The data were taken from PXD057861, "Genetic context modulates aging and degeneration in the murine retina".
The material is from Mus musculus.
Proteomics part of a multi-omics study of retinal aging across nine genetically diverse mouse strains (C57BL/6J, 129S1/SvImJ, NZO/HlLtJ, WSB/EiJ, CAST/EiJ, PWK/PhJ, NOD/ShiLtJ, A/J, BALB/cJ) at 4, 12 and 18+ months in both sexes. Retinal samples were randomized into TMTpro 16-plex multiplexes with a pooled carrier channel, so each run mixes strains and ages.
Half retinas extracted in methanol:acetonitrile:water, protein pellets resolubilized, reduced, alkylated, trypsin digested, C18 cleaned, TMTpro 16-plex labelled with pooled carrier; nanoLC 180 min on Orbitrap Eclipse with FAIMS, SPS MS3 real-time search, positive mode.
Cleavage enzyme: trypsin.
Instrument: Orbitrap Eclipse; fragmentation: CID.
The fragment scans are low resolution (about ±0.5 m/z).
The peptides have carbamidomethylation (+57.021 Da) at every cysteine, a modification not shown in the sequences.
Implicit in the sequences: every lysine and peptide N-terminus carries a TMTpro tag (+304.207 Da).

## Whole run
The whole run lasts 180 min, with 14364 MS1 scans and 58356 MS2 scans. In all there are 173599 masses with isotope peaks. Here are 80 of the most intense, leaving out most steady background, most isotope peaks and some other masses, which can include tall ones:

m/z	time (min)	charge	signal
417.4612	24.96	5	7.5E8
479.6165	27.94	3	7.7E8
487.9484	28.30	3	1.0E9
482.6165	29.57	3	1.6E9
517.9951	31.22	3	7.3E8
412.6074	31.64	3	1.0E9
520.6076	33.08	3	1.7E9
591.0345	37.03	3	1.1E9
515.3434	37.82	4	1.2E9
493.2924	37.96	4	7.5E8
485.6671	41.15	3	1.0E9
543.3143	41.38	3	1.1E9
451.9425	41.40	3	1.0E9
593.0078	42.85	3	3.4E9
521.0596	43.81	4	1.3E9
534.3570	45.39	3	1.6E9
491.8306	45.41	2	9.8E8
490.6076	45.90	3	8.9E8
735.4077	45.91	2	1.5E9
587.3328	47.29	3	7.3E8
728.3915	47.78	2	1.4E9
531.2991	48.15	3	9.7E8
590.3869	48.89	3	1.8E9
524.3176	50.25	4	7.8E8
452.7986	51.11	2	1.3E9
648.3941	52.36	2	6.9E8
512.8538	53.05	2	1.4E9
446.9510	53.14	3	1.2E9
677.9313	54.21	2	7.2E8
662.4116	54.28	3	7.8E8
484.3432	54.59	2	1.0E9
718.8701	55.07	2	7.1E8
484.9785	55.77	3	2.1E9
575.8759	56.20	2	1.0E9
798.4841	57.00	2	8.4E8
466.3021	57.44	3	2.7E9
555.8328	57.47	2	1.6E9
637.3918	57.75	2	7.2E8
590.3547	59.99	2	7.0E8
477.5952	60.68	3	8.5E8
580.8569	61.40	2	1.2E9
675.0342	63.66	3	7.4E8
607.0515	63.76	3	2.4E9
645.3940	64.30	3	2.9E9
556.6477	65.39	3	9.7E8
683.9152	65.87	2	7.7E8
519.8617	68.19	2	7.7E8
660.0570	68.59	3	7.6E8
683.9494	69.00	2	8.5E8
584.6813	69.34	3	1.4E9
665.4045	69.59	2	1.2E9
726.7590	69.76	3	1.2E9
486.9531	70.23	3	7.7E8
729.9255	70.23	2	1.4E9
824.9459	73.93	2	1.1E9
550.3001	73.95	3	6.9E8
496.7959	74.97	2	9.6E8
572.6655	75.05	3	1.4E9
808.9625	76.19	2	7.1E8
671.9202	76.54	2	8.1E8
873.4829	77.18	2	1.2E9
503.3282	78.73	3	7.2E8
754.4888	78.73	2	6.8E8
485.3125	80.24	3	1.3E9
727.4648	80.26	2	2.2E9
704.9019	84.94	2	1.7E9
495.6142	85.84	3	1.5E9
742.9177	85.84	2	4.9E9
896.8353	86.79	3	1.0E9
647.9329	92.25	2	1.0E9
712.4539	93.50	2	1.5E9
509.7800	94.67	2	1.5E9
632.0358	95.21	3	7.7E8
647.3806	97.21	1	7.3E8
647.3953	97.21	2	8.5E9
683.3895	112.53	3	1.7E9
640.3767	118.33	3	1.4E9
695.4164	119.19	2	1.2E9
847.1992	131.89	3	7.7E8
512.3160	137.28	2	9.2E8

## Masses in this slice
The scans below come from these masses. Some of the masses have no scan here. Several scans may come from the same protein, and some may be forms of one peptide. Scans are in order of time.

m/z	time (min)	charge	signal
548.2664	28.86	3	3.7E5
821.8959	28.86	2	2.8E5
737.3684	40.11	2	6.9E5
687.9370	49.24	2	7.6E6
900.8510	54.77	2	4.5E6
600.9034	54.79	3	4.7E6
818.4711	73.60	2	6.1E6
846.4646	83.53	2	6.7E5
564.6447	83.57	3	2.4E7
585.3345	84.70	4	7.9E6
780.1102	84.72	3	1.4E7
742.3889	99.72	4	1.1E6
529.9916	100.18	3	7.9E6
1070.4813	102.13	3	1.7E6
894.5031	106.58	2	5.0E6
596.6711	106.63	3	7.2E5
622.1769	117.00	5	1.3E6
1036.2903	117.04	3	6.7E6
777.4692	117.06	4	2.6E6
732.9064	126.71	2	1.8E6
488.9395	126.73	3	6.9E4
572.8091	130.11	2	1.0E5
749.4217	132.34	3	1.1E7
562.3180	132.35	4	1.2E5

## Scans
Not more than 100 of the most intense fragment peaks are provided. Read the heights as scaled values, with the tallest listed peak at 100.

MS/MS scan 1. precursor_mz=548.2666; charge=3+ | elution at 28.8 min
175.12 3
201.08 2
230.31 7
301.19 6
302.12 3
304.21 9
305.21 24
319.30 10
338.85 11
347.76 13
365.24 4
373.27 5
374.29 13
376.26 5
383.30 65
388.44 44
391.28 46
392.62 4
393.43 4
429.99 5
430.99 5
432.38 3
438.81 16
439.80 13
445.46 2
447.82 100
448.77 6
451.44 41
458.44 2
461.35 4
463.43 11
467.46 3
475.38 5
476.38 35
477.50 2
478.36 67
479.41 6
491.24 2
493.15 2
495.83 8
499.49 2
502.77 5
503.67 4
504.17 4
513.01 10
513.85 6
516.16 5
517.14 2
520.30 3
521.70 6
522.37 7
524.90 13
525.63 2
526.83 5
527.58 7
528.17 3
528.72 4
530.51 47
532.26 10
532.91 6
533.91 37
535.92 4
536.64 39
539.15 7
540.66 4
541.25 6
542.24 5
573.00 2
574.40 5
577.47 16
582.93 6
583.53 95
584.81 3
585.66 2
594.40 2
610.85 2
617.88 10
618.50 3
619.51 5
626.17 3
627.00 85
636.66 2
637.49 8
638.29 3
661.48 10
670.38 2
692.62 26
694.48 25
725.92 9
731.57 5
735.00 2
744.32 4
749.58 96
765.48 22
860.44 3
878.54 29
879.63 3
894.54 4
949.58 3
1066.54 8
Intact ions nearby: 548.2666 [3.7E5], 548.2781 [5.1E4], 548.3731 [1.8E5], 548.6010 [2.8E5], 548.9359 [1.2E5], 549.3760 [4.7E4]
Interpreted peaks:
y2 +ER	304.21
y3 +S	391.28
y4 +S	478.36
y5 +V	577.47
y6 +D	692.62
y7 +G	749.58
y8 +E	878.54
y9 +A	949.58
y9++	475.38
b2 +SA	463.43
b4 +SS	637.49
b4++	319.30
b5 +G	694.48
b6 +A	765.48
b6++	383.30
b7 +E	894.54
b7++	447.82
b8++ +G	476.38
b9 +D	1066.54
b9++	533.91
b10++ +V	583.53
y3-H2O	373.27
y3-NH3	374.29
y4-NH3	461.35
b4-H2O	619.51
b7-H2O++	438.81
b9-H2O++	524.90
b12-H2O++	661.48
b13-H2O++	725.92
y4 M+1	479.41
b4 M+1	638.29
y8 M+1	879.63
Shortlist:
  SASSGAEGDVSSER - 99%

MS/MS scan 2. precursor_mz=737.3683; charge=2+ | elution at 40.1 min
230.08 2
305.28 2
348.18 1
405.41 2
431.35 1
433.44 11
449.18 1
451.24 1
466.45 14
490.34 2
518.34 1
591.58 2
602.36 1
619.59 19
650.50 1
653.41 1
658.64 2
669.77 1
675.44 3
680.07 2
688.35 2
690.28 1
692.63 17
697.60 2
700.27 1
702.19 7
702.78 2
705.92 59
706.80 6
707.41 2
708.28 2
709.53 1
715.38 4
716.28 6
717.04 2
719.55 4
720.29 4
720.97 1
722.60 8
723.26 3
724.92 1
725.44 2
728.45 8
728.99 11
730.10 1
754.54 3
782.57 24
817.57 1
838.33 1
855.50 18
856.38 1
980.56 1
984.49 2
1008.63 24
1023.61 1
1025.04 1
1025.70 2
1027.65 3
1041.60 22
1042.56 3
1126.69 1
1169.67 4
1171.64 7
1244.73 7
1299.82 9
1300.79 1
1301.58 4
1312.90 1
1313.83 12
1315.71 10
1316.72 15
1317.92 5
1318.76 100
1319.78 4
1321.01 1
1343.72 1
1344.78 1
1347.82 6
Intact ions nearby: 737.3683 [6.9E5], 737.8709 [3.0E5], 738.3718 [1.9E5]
Interpreted peaks:
y3 +YQR	466.45
y5 +PE	692.63
y6 +Y	855.50
y8 +GE	1041.60
b1 +Q	433.44
b3 +GE	619.59
b4 +Y	782.57
b6 +PE	1008.63
b7 +Y	1171.64
b8 +Q	1299.82
y5-NH3	675.44
a3	591.58
a4	754.54
precursor-H2O++	728.45
y6 M+1	856.38
y8 M+1	1042.56
b8 M+1	1300.79
Shortlist:
  QGEYPEYQR - 99%

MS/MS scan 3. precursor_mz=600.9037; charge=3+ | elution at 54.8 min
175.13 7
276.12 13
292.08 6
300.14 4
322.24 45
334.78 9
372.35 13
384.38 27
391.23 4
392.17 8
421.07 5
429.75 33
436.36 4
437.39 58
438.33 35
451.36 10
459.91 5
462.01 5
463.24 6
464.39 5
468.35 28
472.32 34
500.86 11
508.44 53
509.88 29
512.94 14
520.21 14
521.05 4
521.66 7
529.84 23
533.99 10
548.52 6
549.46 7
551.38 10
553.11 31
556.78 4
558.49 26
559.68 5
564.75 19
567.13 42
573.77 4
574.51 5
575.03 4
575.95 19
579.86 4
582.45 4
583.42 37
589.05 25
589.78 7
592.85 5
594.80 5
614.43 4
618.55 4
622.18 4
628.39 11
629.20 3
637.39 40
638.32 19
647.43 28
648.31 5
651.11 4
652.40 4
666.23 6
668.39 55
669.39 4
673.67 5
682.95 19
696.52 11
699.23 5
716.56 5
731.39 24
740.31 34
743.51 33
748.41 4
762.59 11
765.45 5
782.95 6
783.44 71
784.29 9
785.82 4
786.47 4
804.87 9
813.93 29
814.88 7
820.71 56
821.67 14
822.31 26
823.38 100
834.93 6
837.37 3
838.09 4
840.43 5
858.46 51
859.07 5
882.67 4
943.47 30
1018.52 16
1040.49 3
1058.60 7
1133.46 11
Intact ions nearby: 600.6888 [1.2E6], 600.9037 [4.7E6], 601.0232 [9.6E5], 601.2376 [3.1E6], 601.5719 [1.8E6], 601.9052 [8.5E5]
Interpreted peaks:
y1 +R	175.13
y2 +F	322.24
y3 +D	437.39
y4 +A	508.44
y5 +C	668.39
y5++	334.78
y6 +D	783.44
y7 +C	943.47
y7++	472.32
y8 +D	1058.60
y8++	529.84
b1 +Y	468.35
b2 +D	583.42
b3 +C	743.51
b3++	372.35
b4 +D	858.46
b5 +C	1018.52
b5++	509.88
b6 +D	1133.46
b6++	567.13
b7++ +C	647.43
b8++ +A	682.95
b9++ +D	740.31
b10++ +F	813.93
y6-H2O	765.45
y8-H2O	1040.49
b4-H2O	840.43
b5-H2O++	500.86
b6-H2O++	558.49
b9-H2O++	731.39
b10-H2O++	804.87
y5 M+1	669.39
y6 M+1	784.29
Shortlist:
  YDCDCDCADFR - 99%

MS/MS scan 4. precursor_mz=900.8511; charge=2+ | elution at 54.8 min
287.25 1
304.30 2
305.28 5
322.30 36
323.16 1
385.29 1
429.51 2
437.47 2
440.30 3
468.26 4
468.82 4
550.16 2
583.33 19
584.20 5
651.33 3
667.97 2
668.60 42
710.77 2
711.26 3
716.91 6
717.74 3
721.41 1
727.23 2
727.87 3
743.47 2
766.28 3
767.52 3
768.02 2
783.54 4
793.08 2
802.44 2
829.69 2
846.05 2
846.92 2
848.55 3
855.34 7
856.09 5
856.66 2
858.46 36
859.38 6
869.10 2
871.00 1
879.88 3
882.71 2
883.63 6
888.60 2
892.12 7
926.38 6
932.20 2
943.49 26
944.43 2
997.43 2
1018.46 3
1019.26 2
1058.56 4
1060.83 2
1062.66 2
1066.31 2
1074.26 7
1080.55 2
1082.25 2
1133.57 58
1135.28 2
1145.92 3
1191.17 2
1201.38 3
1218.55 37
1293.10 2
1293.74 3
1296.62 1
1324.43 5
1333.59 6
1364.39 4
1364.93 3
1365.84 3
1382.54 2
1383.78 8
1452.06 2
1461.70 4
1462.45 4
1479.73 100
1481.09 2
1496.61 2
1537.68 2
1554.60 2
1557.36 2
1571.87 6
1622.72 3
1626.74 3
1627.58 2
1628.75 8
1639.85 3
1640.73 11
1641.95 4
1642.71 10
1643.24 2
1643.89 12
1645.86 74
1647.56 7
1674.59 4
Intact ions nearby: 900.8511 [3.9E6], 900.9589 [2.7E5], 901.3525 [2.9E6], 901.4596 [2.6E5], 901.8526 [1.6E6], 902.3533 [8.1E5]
The same neutral mass as scan 3, in a different charge state and at about the same time. Recurring here: that scan's b4, b5, b6, y2, y5, y6, y7 and y8.
Interpreted peaks:
y2 +FR	322.30
y5 +CAD	668.60
y6 +D	783.54
y7 +C	943.49
y8 +D	1058.56
y9 +C	1218.55
y10 +D	1333.59
b2 +YD	583.33
b4 +CD	858.46
b5 +C	1018.46
b6 +D	1133.57
b7 +C	1293.74
b9 +AD	1479.73
b10 +F	1626.74
y2-NH3	305.28
y5-NH3	651.33
y7-NH3	926.38
b9-H2O	1461.70
precursor-H2O++	892.12
b2 M+1	584.20
b4 M+1	859.38
y7 M+1	944.43
b10 M+1	1627.58
Shortlist:
  YDCDCDCADFR - 99%

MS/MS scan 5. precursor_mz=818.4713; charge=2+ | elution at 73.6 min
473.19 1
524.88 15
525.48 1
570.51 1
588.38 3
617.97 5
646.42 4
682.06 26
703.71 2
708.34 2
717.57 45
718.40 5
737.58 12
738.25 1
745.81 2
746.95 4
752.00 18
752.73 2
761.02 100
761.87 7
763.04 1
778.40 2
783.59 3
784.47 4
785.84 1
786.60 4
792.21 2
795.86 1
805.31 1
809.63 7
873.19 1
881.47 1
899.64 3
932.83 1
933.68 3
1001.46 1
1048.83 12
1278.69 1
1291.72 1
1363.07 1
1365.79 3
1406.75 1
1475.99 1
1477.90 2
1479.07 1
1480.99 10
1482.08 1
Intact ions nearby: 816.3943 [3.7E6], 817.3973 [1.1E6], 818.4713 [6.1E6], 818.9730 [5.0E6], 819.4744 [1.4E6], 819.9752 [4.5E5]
Interpreted peaks:
y6	588.38
y9 +PVD	899.64
b1 +K	737.58
b3 +PV	933.68
b4 +D	1048.83
b5++ +W	617.97
b6++ +G	646.42
b7++ +A	682.06
b8++ +A	717.57
b9++ +S	761.02
y8-H2O	784.47
b9-H2O++	752.00
precursor-H2O++	809.63
Shortlist:
  KPVDWGAASP - 99%

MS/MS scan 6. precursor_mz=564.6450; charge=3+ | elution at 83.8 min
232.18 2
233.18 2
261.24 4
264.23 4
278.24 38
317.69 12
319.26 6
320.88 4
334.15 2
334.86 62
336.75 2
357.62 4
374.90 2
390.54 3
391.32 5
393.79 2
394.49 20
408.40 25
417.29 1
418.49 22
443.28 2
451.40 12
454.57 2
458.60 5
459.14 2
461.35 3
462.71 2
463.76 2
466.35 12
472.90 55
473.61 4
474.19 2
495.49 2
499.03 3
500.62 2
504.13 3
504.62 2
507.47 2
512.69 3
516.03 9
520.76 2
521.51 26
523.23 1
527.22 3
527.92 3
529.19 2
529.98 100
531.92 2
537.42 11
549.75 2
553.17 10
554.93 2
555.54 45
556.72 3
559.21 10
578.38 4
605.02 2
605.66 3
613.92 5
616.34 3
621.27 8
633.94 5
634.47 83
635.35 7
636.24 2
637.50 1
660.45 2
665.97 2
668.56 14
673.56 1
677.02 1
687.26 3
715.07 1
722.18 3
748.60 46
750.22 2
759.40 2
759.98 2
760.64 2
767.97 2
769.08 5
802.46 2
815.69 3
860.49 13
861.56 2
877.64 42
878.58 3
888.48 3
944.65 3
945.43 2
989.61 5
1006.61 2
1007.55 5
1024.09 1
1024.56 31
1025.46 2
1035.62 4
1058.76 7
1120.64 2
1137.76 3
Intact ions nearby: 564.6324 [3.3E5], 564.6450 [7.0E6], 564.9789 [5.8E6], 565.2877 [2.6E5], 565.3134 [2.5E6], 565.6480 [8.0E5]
Interpreted peaks:
y3 +SGR	319.26
y4 +F	466.35
y5 +A	537.42
y6 +P	634.47
y6++	317.69
y7 +N	748.60
y7++	374.90
y8 +E	877.64
y9 +F	1024.56
b1 +L	418.49
b2 +H	555.54
b2++	278.24
b3 +L	668.56
b3++	334.86
b4 +F	815.69
b4++	408.40
b5 +E	944.65
b5++	472.90
b6 +N	1058.76
b6++	529.98
y8-NH3	860.49
a1	390.54
b2 M+1	556.72
y6 M+1	635.35
y8-NH3 M+1	861.56
y8 M+1	878.58
y9 M+1	1025.46
Shortlist:
  LHLFENPAFSGR - 99%

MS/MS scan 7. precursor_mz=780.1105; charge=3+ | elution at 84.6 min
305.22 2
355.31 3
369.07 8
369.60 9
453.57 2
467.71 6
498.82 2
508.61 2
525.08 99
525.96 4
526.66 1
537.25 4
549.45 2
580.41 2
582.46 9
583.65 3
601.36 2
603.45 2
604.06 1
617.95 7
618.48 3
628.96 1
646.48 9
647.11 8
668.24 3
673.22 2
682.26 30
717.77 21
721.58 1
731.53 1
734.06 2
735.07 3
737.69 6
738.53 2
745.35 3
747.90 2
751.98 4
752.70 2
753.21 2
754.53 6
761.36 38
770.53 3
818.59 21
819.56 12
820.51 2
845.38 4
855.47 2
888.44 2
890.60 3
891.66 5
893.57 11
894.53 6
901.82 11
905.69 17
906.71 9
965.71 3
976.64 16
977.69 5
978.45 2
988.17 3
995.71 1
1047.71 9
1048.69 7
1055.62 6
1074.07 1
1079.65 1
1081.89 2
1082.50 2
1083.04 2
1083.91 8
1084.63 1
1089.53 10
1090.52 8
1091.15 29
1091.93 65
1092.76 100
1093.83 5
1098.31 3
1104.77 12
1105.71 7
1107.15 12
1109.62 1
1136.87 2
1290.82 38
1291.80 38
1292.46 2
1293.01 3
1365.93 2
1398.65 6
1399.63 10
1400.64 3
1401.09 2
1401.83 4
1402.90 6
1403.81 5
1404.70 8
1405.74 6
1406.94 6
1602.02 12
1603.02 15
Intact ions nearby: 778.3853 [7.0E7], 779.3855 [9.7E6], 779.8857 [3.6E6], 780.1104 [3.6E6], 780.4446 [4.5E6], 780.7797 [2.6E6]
Relative to scan 5, this peptide measures about 702.38 Da heavier. The peaks in common include that scan's b1, b7++, b8++ and b9++. Shifted by that mass: scan 5's y6 to 1290.82 (y12 here), y9 to 1602.02 (y15 here).
Interpreted peaks:
y6	721.58
y7 +P	818.59
y8++ +S	453.57
y9 +A	976.64
y10 +A	1047.71
y11 +G	1104.77
y12 +W	1290.82
y15 +PVD	1602.02
b1 +K	737.69
b1++	369.60
b6	1291.80
b7++ +A	682.26
b8++ +A	717.77
b9++ +S	761.36
b12++ +PAI	901.82
b13++ +Q	965.71
y8 or a3	905.69
b1 M+1	738.53
y7 M+1	819.56
y9 M+1	977.69
y11 M+1	1105.71
Shortlist:
  KPVDWGAASPAIQSFR - 99%

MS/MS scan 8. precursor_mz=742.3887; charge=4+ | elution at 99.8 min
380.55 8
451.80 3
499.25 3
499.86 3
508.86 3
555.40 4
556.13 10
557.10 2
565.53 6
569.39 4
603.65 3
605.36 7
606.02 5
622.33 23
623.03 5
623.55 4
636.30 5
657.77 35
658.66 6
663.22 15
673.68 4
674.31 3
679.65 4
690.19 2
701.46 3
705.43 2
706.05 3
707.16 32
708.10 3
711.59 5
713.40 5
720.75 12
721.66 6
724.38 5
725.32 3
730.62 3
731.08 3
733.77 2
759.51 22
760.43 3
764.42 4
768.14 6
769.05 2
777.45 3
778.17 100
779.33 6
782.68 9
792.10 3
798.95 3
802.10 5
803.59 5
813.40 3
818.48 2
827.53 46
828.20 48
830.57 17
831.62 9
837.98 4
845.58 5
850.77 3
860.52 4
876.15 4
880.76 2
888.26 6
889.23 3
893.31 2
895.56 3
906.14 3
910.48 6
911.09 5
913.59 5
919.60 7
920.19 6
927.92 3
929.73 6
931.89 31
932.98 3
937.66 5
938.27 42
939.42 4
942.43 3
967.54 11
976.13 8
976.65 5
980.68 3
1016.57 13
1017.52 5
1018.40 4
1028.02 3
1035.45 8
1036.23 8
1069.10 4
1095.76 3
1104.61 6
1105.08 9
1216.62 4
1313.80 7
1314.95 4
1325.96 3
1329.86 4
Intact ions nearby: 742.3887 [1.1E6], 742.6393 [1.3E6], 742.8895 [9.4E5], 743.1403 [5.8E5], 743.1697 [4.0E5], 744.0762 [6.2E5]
Interpreted peaks:
y5	622.33
y6 +H	759.51
y7 +A	830.57
y8 +W	1016.57
y10 +SL	1216.62
y11 +P	1313.80
y12++ +V	707.16
b4++	556.13
b6++ +VD	663.22
b7++ +D	720.75
b8++ +D	778.17
b9++ +V	827.53
b10++ +P	876.15
b14++	1105.08
b15+++ +H	782.68
b19+++	931.89
b3-NH3	980.68
y11++ or y17+++	657.77
y6 M+1	760.43
y7 M+1	831.62
y8 M+1	1017.52
y11 M+1	1314.95
Shortlist:
  KMEIVDDDVPSLWAHGFQDR - 99%

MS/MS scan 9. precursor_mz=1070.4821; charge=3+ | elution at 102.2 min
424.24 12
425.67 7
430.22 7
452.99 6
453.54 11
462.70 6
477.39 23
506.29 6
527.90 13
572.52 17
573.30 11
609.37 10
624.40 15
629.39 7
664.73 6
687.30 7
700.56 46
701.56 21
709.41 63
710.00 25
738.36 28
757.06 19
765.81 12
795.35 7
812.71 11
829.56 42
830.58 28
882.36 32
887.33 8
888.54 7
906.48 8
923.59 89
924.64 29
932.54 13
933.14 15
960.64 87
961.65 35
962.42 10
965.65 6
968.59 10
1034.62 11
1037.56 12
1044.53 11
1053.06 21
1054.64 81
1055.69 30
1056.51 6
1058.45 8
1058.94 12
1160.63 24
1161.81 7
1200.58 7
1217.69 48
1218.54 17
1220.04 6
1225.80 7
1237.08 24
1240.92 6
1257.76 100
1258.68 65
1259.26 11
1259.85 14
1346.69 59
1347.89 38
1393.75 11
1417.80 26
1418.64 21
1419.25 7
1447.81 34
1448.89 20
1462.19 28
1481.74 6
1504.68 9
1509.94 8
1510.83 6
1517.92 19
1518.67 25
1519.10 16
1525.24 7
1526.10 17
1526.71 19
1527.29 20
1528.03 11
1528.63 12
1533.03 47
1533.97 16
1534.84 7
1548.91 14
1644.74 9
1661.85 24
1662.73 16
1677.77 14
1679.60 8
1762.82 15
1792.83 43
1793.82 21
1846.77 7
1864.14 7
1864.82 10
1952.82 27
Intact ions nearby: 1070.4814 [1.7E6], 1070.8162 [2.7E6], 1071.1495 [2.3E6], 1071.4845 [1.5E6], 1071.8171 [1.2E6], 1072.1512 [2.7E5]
Interpreted peaks:
y4	572.52
y5 +Q	700.56
y6 +E	829.56
y7 +M	960.64
y9 +SI	1160.63
y10 +P	1257.76
y10++	629.39
y11 +C	1417.80
y11++	709.41
y13 +ED	1661.85
y14 +T	1762.82
y14++	882.36
y15 +T	1864.14
y15++	932.54
b2 +GD	477.39
b3 +F	624.40
b4 +N	738.36
b6 +GQ	923.59
b7 +M	1054.64
b7++	527.90
b8 +Y	1217.69
b9 +E	1346.69
b10 +T	1447.81
b11 +T	1548.91
b12 +E	1677.77
b13 +D	1792.83
b14 +C	1952.82
b7-NH3	1037.56
b8-NH3	1200.58
y5 M+1	701.56
y6 M+1	830.58
b6 M+1	924.64
y7 M+1	961.65
y9 M+1	1161.81
b8 M+1	1218.54
y10 M+1	1258.68
b9 M+1	1347.89
y11 M+1	1418.64
b10 M+1	1448.89
y13 M+1	1662.73
b13 M+1	1793.82
Shortlist:
  GDFNGQMYETTEDCPSIMEQFHLR - 99%

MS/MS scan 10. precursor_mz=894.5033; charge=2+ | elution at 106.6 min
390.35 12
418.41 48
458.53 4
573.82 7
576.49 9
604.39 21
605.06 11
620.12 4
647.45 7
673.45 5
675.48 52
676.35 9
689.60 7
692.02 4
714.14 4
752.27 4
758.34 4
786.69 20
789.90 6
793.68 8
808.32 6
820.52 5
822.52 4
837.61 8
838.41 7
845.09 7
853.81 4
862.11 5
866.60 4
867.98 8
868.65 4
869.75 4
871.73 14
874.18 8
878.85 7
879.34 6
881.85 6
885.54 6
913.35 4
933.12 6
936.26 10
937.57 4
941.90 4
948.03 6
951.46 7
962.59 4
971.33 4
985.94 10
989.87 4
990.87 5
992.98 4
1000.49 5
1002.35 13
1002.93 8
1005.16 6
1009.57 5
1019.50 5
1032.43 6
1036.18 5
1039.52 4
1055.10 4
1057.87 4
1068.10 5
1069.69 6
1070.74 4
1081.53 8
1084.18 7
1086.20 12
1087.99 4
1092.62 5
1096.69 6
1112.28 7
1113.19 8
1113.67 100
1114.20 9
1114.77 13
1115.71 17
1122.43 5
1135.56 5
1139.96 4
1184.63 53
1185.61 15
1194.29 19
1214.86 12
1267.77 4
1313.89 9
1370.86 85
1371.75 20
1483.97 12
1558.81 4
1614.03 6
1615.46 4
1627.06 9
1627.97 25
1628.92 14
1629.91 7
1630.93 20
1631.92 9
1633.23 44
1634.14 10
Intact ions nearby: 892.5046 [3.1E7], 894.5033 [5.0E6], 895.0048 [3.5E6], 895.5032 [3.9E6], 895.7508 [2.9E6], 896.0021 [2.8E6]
Interpreted peaks:
y6	673.45
y7 +L	786.69
y10 +PTE	1113.67
y11 +A	1184.63
y12 +W	1370.86
b1 +L	418.41
b2 +W	604.39
b3 +A	675.48
b7	1115.71
b8 +V	1214.86
b9 +V	1313.89
b12 +NGE	1614.03
y10-NH3	1096.69
a1	390.35
a2	576.49
a3	647.45
b3 M+1	676.35
y11 M+1	1185.61
y12 M+1	1371.75
Shortlist:
  LWAPTELVVNGER - 99%

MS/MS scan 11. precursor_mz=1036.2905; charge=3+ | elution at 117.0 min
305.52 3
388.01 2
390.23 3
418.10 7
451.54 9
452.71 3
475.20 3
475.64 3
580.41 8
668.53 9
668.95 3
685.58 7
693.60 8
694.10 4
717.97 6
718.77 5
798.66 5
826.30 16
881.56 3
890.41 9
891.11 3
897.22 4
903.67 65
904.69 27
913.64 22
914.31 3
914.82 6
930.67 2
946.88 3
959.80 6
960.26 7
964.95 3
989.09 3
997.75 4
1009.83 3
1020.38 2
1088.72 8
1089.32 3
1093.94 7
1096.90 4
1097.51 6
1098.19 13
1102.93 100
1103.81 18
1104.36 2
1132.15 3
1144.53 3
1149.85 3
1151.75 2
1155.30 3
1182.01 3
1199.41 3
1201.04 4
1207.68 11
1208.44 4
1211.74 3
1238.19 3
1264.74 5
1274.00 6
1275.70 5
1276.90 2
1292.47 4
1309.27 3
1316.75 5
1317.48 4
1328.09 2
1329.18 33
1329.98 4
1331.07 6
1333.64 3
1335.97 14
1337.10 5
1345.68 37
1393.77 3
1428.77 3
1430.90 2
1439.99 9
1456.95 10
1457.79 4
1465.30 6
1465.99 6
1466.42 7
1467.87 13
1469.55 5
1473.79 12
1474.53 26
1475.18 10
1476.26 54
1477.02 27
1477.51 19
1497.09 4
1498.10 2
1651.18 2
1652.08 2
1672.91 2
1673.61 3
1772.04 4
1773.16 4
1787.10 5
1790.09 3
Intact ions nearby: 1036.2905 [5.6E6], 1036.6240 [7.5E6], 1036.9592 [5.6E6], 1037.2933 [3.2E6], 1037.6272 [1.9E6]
Interpreted peaks:
y1 +K	451.54
y2 +E	580.41
y3 +L	693.60
y5 +PI	903.67
y6 +K	1335.97
y9 +SEV	1651.18
y9++	826.30
y10++ +Q	890.41
y11++ +L	946.88
y15++	1155.30
y16++ +L	1211.74
y19++ +GPI	1345.68
b4	685.58
b5 +L	798.66
b6 +D	913.64
b11	1456.95
b13 +SE	1672.91
b14 +V	1772.04
b15++ +K	1102.93
b17++ +PI	1207.68
b19++ +LE	1329.18
y14-H2O++	1088.72
y6++ or b4-NH3	668.53
y1 M+1	452.71
y5 M+1	904.69
y6 M+1	1337.10
b11 M+1	1457.79
y9 M+1	1652.08
b14 M+1	1773.16
Shortlist:
  IGPILDNSTLQSEVKPILEK - 99%

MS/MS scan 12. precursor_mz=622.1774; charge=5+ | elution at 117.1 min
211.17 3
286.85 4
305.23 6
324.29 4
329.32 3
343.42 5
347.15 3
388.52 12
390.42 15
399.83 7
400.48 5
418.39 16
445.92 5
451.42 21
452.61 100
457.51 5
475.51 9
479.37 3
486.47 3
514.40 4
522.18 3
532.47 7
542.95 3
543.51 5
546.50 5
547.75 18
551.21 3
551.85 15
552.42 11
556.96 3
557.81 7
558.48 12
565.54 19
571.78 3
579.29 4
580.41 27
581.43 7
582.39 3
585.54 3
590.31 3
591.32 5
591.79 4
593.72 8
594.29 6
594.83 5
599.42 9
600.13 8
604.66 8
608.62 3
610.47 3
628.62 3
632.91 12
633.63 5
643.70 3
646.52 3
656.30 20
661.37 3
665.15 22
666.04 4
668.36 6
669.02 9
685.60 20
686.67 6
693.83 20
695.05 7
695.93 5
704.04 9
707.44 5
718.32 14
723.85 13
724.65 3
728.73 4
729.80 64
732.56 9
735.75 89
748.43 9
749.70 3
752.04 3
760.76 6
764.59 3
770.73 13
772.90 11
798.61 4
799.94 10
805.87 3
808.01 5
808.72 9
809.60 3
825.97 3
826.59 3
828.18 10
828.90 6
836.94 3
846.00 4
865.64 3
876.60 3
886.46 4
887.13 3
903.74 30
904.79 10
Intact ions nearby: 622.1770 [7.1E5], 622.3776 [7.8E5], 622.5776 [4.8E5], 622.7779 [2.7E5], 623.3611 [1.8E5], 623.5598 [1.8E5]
Same neutral mass as scan 11, in a different charge state and at about the same time. The peaks in common include scan 11's b4, b5, y1, y2 and y5.
Interpreted peaks:
y1 +K	451.42
y2 +E	580.41
y5 +PIL	903.74
y5++	452.61
y7++ +VK	718.32
b1 +I	418.39
b2 +G	475.51
b4 +PI	685.60
b5 +L	798.61
b10++	665.15
b13-H2O++	828.18
a1	390.42
y15+++ or a5	770.73
y2 M+1	581.43
b4 M+1	686.67
y5 M+1	904.79
Shortlist:
  IGPILDNSTLQSEVKPILEK - 99%

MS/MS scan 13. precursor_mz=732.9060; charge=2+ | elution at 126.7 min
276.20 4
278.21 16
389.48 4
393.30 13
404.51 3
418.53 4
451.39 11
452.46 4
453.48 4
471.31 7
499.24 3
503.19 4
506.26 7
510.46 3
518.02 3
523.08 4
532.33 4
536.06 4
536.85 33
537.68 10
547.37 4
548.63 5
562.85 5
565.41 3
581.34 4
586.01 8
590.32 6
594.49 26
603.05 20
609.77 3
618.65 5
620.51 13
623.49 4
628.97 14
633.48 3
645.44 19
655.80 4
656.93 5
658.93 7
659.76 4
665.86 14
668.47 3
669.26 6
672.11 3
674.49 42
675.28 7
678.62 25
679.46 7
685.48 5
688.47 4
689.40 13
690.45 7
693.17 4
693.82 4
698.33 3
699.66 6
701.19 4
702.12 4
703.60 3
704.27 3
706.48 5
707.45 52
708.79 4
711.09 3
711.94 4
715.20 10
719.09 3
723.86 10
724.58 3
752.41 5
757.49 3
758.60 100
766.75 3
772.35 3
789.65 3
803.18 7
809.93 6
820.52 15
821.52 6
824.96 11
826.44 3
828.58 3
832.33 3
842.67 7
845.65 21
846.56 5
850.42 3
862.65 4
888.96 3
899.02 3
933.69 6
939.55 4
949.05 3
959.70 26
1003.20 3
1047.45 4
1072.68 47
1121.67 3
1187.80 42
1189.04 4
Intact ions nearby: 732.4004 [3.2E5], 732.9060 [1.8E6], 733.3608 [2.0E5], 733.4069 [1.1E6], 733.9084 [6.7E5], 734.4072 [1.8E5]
Interpreted peaks:
y2 +CV	278.21
y3 +D	393.30
y4 +L	506.26
y5 +N	620.51
y6 +S	707.45
y7 +I	820.52
b3 +LNI	645.44
b4 +I	758.60
b5 +S	845.65
b6 +N	959.70
b7 +L	1072.68
b8 +D	1187.80
y6-H2O	689.40
b5-NH3	828.58
precursor-H2O++	723.86
y7 M+1	821.52
b5 M+1	846.56
Shortlist:
  LNIISNLDCV - 99%

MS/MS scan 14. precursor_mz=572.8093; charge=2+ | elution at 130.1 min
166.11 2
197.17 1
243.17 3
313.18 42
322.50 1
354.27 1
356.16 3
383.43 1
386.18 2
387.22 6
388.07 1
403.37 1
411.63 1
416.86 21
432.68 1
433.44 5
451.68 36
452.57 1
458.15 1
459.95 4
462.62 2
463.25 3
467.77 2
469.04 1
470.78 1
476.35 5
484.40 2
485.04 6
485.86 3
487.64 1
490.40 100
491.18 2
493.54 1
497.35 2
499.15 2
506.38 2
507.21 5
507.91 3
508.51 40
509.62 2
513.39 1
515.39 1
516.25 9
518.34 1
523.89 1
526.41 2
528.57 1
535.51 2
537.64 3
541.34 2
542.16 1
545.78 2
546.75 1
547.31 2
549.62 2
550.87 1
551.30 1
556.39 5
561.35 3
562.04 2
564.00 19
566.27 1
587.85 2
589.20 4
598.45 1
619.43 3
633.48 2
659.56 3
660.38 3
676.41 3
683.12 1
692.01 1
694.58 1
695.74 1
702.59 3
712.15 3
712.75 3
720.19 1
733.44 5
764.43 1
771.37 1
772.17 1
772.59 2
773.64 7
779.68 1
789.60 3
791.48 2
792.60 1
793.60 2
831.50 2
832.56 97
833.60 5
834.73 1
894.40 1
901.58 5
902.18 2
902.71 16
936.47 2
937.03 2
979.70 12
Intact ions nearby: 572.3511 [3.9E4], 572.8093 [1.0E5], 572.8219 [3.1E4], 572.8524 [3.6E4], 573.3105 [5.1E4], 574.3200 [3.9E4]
Interpreted peaks:
y1 +F	166.11
y2 +F	313.18
b1 +Q	433.44
b2 +W	619.43
b3 +G	676.41
b4 +G	733.44
b5 +V	832.56
b6 +F	979.70
b3-NH3	659.56
precursor-H2O++	564.00
b5 M+1	833.60
Shortlist:
  QWGGVFF - 95%

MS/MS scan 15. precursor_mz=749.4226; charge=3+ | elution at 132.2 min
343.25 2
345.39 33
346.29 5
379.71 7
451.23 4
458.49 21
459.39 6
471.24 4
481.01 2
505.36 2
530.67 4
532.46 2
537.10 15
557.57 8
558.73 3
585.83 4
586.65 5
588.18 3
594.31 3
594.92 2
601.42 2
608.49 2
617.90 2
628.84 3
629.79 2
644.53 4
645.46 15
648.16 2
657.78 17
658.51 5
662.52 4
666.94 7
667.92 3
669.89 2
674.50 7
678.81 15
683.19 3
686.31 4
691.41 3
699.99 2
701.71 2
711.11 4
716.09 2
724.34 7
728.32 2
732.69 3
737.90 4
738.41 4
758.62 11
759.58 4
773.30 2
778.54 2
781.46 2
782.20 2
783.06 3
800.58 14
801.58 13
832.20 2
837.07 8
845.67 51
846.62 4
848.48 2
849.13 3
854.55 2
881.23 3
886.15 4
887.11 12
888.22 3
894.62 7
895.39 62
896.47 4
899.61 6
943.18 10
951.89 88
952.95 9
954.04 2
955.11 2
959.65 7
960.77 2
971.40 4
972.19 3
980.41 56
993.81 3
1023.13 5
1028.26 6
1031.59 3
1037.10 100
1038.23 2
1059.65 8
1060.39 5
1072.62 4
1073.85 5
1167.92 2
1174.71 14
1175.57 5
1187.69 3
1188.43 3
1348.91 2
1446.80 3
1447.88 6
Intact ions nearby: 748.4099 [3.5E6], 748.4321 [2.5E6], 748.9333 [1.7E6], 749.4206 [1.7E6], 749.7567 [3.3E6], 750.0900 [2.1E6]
Against scan 13, this peptide measures about 781.45 Da heavier. The peaks in common include scan 13's b3, b4 and b6. Moved by the same mass: scan 13's y2 to 1059.65 (y9 here), y3 to 1174.71 (y10 here).
Interpreted peaks:
y3 +GIR	345.39
y4 +I	458.49
y5 +V	557.57
y7 +NE	800.58
y8 +V	899.61
y9 +C	1059.65
y10 +D	1174.71
y11++ +L	644.53
b2 +LN	532.46
b3 +I	645.46
b4 +I	758.62
b6 +SN	959.65
b7++ +L	537.10
b9++ +DC	674.50
b13++	895.39
b14++ +I	951.89
b15++ +G	980.41
b5 or b12++	845.67
y4 M+1	459.39
y5 M+1	558.73
b4 M+1	759.58
b6 M+1	960.77
y10 M+1	1175.57
Shortlist:
  LNIISNLDCVNEVIGIR - 99%

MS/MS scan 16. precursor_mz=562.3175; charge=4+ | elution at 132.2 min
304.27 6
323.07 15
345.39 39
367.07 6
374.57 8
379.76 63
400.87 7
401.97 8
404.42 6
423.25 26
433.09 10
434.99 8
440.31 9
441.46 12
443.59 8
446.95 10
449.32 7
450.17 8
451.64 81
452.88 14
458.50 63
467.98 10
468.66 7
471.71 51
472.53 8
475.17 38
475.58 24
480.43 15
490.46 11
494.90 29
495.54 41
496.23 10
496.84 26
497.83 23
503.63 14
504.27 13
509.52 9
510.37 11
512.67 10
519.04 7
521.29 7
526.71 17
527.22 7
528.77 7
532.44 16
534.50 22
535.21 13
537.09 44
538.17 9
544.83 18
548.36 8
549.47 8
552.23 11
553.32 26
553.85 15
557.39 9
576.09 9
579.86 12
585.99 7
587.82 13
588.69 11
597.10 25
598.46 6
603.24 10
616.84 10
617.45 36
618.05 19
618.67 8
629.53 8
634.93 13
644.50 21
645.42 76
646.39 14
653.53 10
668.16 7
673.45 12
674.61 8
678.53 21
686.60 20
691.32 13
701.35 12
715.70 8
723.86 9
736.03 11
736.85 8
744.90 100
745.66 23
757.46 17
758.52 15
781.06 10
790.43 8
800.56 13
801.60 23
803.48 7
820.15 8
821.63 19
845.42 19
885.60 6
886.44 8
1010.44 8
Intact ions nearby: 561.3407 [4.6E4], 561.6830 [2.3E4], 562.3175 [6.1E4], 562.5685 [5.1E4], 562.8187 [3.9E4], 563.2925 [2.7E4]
The same neutral mass as scan 15, at another charge and at about the same time. The peaks in common include scan 15's b2, b3, b7++, y3, y4, y5, y7 and y11++.
Interpreted peaks:
y3 +GIR	345.39
y4 +I	458.50
y5 +V	557.39
y6 +E	686.60
y7 +N	800.56
y7++	400.87
y11++	644.50
y13++ +SN	744.90
y14++ +I	801.60
b2 +LN	532.44
b3 +I	645.42
b7++	537.09
b11++	781.06
a3	617.45
b3 M+1	646.39
Shortlist:
  LNIISNLDCVNEVIGIR - 99%

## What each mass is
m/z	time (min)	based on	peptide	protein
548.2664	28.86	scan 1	SASSGAEGDVSSER	Dtd1
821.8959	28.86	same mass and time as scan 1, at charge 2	SASSGAEGDVSSER	Dtd1
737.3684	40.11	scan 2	QGEYPEYQR	Crygs
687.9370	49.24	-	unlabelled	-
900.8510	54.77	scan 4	YDCDCDCADFR	Crygs
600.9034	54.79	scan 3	YDCDCDCADFR	Crygs
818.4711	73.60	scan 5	KPVDWGAASP	Crygs
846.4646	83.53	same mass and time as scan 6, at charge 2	LHLFENPAFSGR	Crybb3
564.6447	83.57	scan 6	LHLFENPAFSGR	Crybb3
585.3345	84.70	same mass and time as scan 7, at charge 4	KPVDWGAASPAIQSFR	Crygs
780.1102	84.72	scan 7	KPVDWGAASPAIQSFR	Crygs
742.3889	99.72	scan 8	KMEIVDDDVPSLWAHGFQDR	Crybb3
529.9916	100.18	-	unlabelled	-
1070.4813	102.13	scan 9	GDFNGQMYETTEDCPSIMEQFHLR	Crygs
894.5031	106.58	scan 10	LWAPTELVVNGER	Dhdh
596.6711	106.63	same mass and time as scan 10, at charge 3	LWAPTELVVNGER	Dhdh
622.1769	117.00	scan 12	IGPILDNSTLQSEVKPILEK	Ppp2r1a
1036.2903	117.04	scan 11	IGPILDNSTLQSEVKPILEK	Ppp2r1a
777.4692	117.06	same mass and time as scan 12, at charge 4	IGPILDNSTLQSEVKPILEK	Ppp2r1a
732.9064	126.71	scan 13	LNIISNLDCV	Ppp2r1a (or a close relative)
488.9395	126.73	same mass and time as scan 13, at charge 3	LNIISNLDCV	Ppp2r1a (or a close relative)
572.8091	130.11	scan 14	QWGGVFF	Usp19
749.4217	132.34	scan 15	LNIISNLDCVNEVIGIR	Ppp2r1a (or a close relative)
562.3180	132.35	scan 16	LNIISNLDCVNEVIGIR	Ppp2r1a (or a close relative)

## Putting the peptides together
- Scans 2, 3, 4, 5, 7 and 9: 5 peptides of Gamma-crystallin S (Crygs, O35486). These scans cover residues 21-31, 64-72, 102-125 and 159-174 of its 178 residues.
- Scans 6 and 8: 2 peptides of Beta-crystallin B3 (Crybb3, Q9JJU9). These scans cover residues 116-147 of its 211 residues.
- Scans 11, 12, 13, 15 and 16: 3 peptides of Serine/threonine-protein phosphatase 2A 65 kDa regulatory subunit A alpha isoform (Ppp2r1a, Q76MZ3). These scans cover residues 382-398 and 547-566 of its 589 residues. 2 of the peptides could also come from a close relative.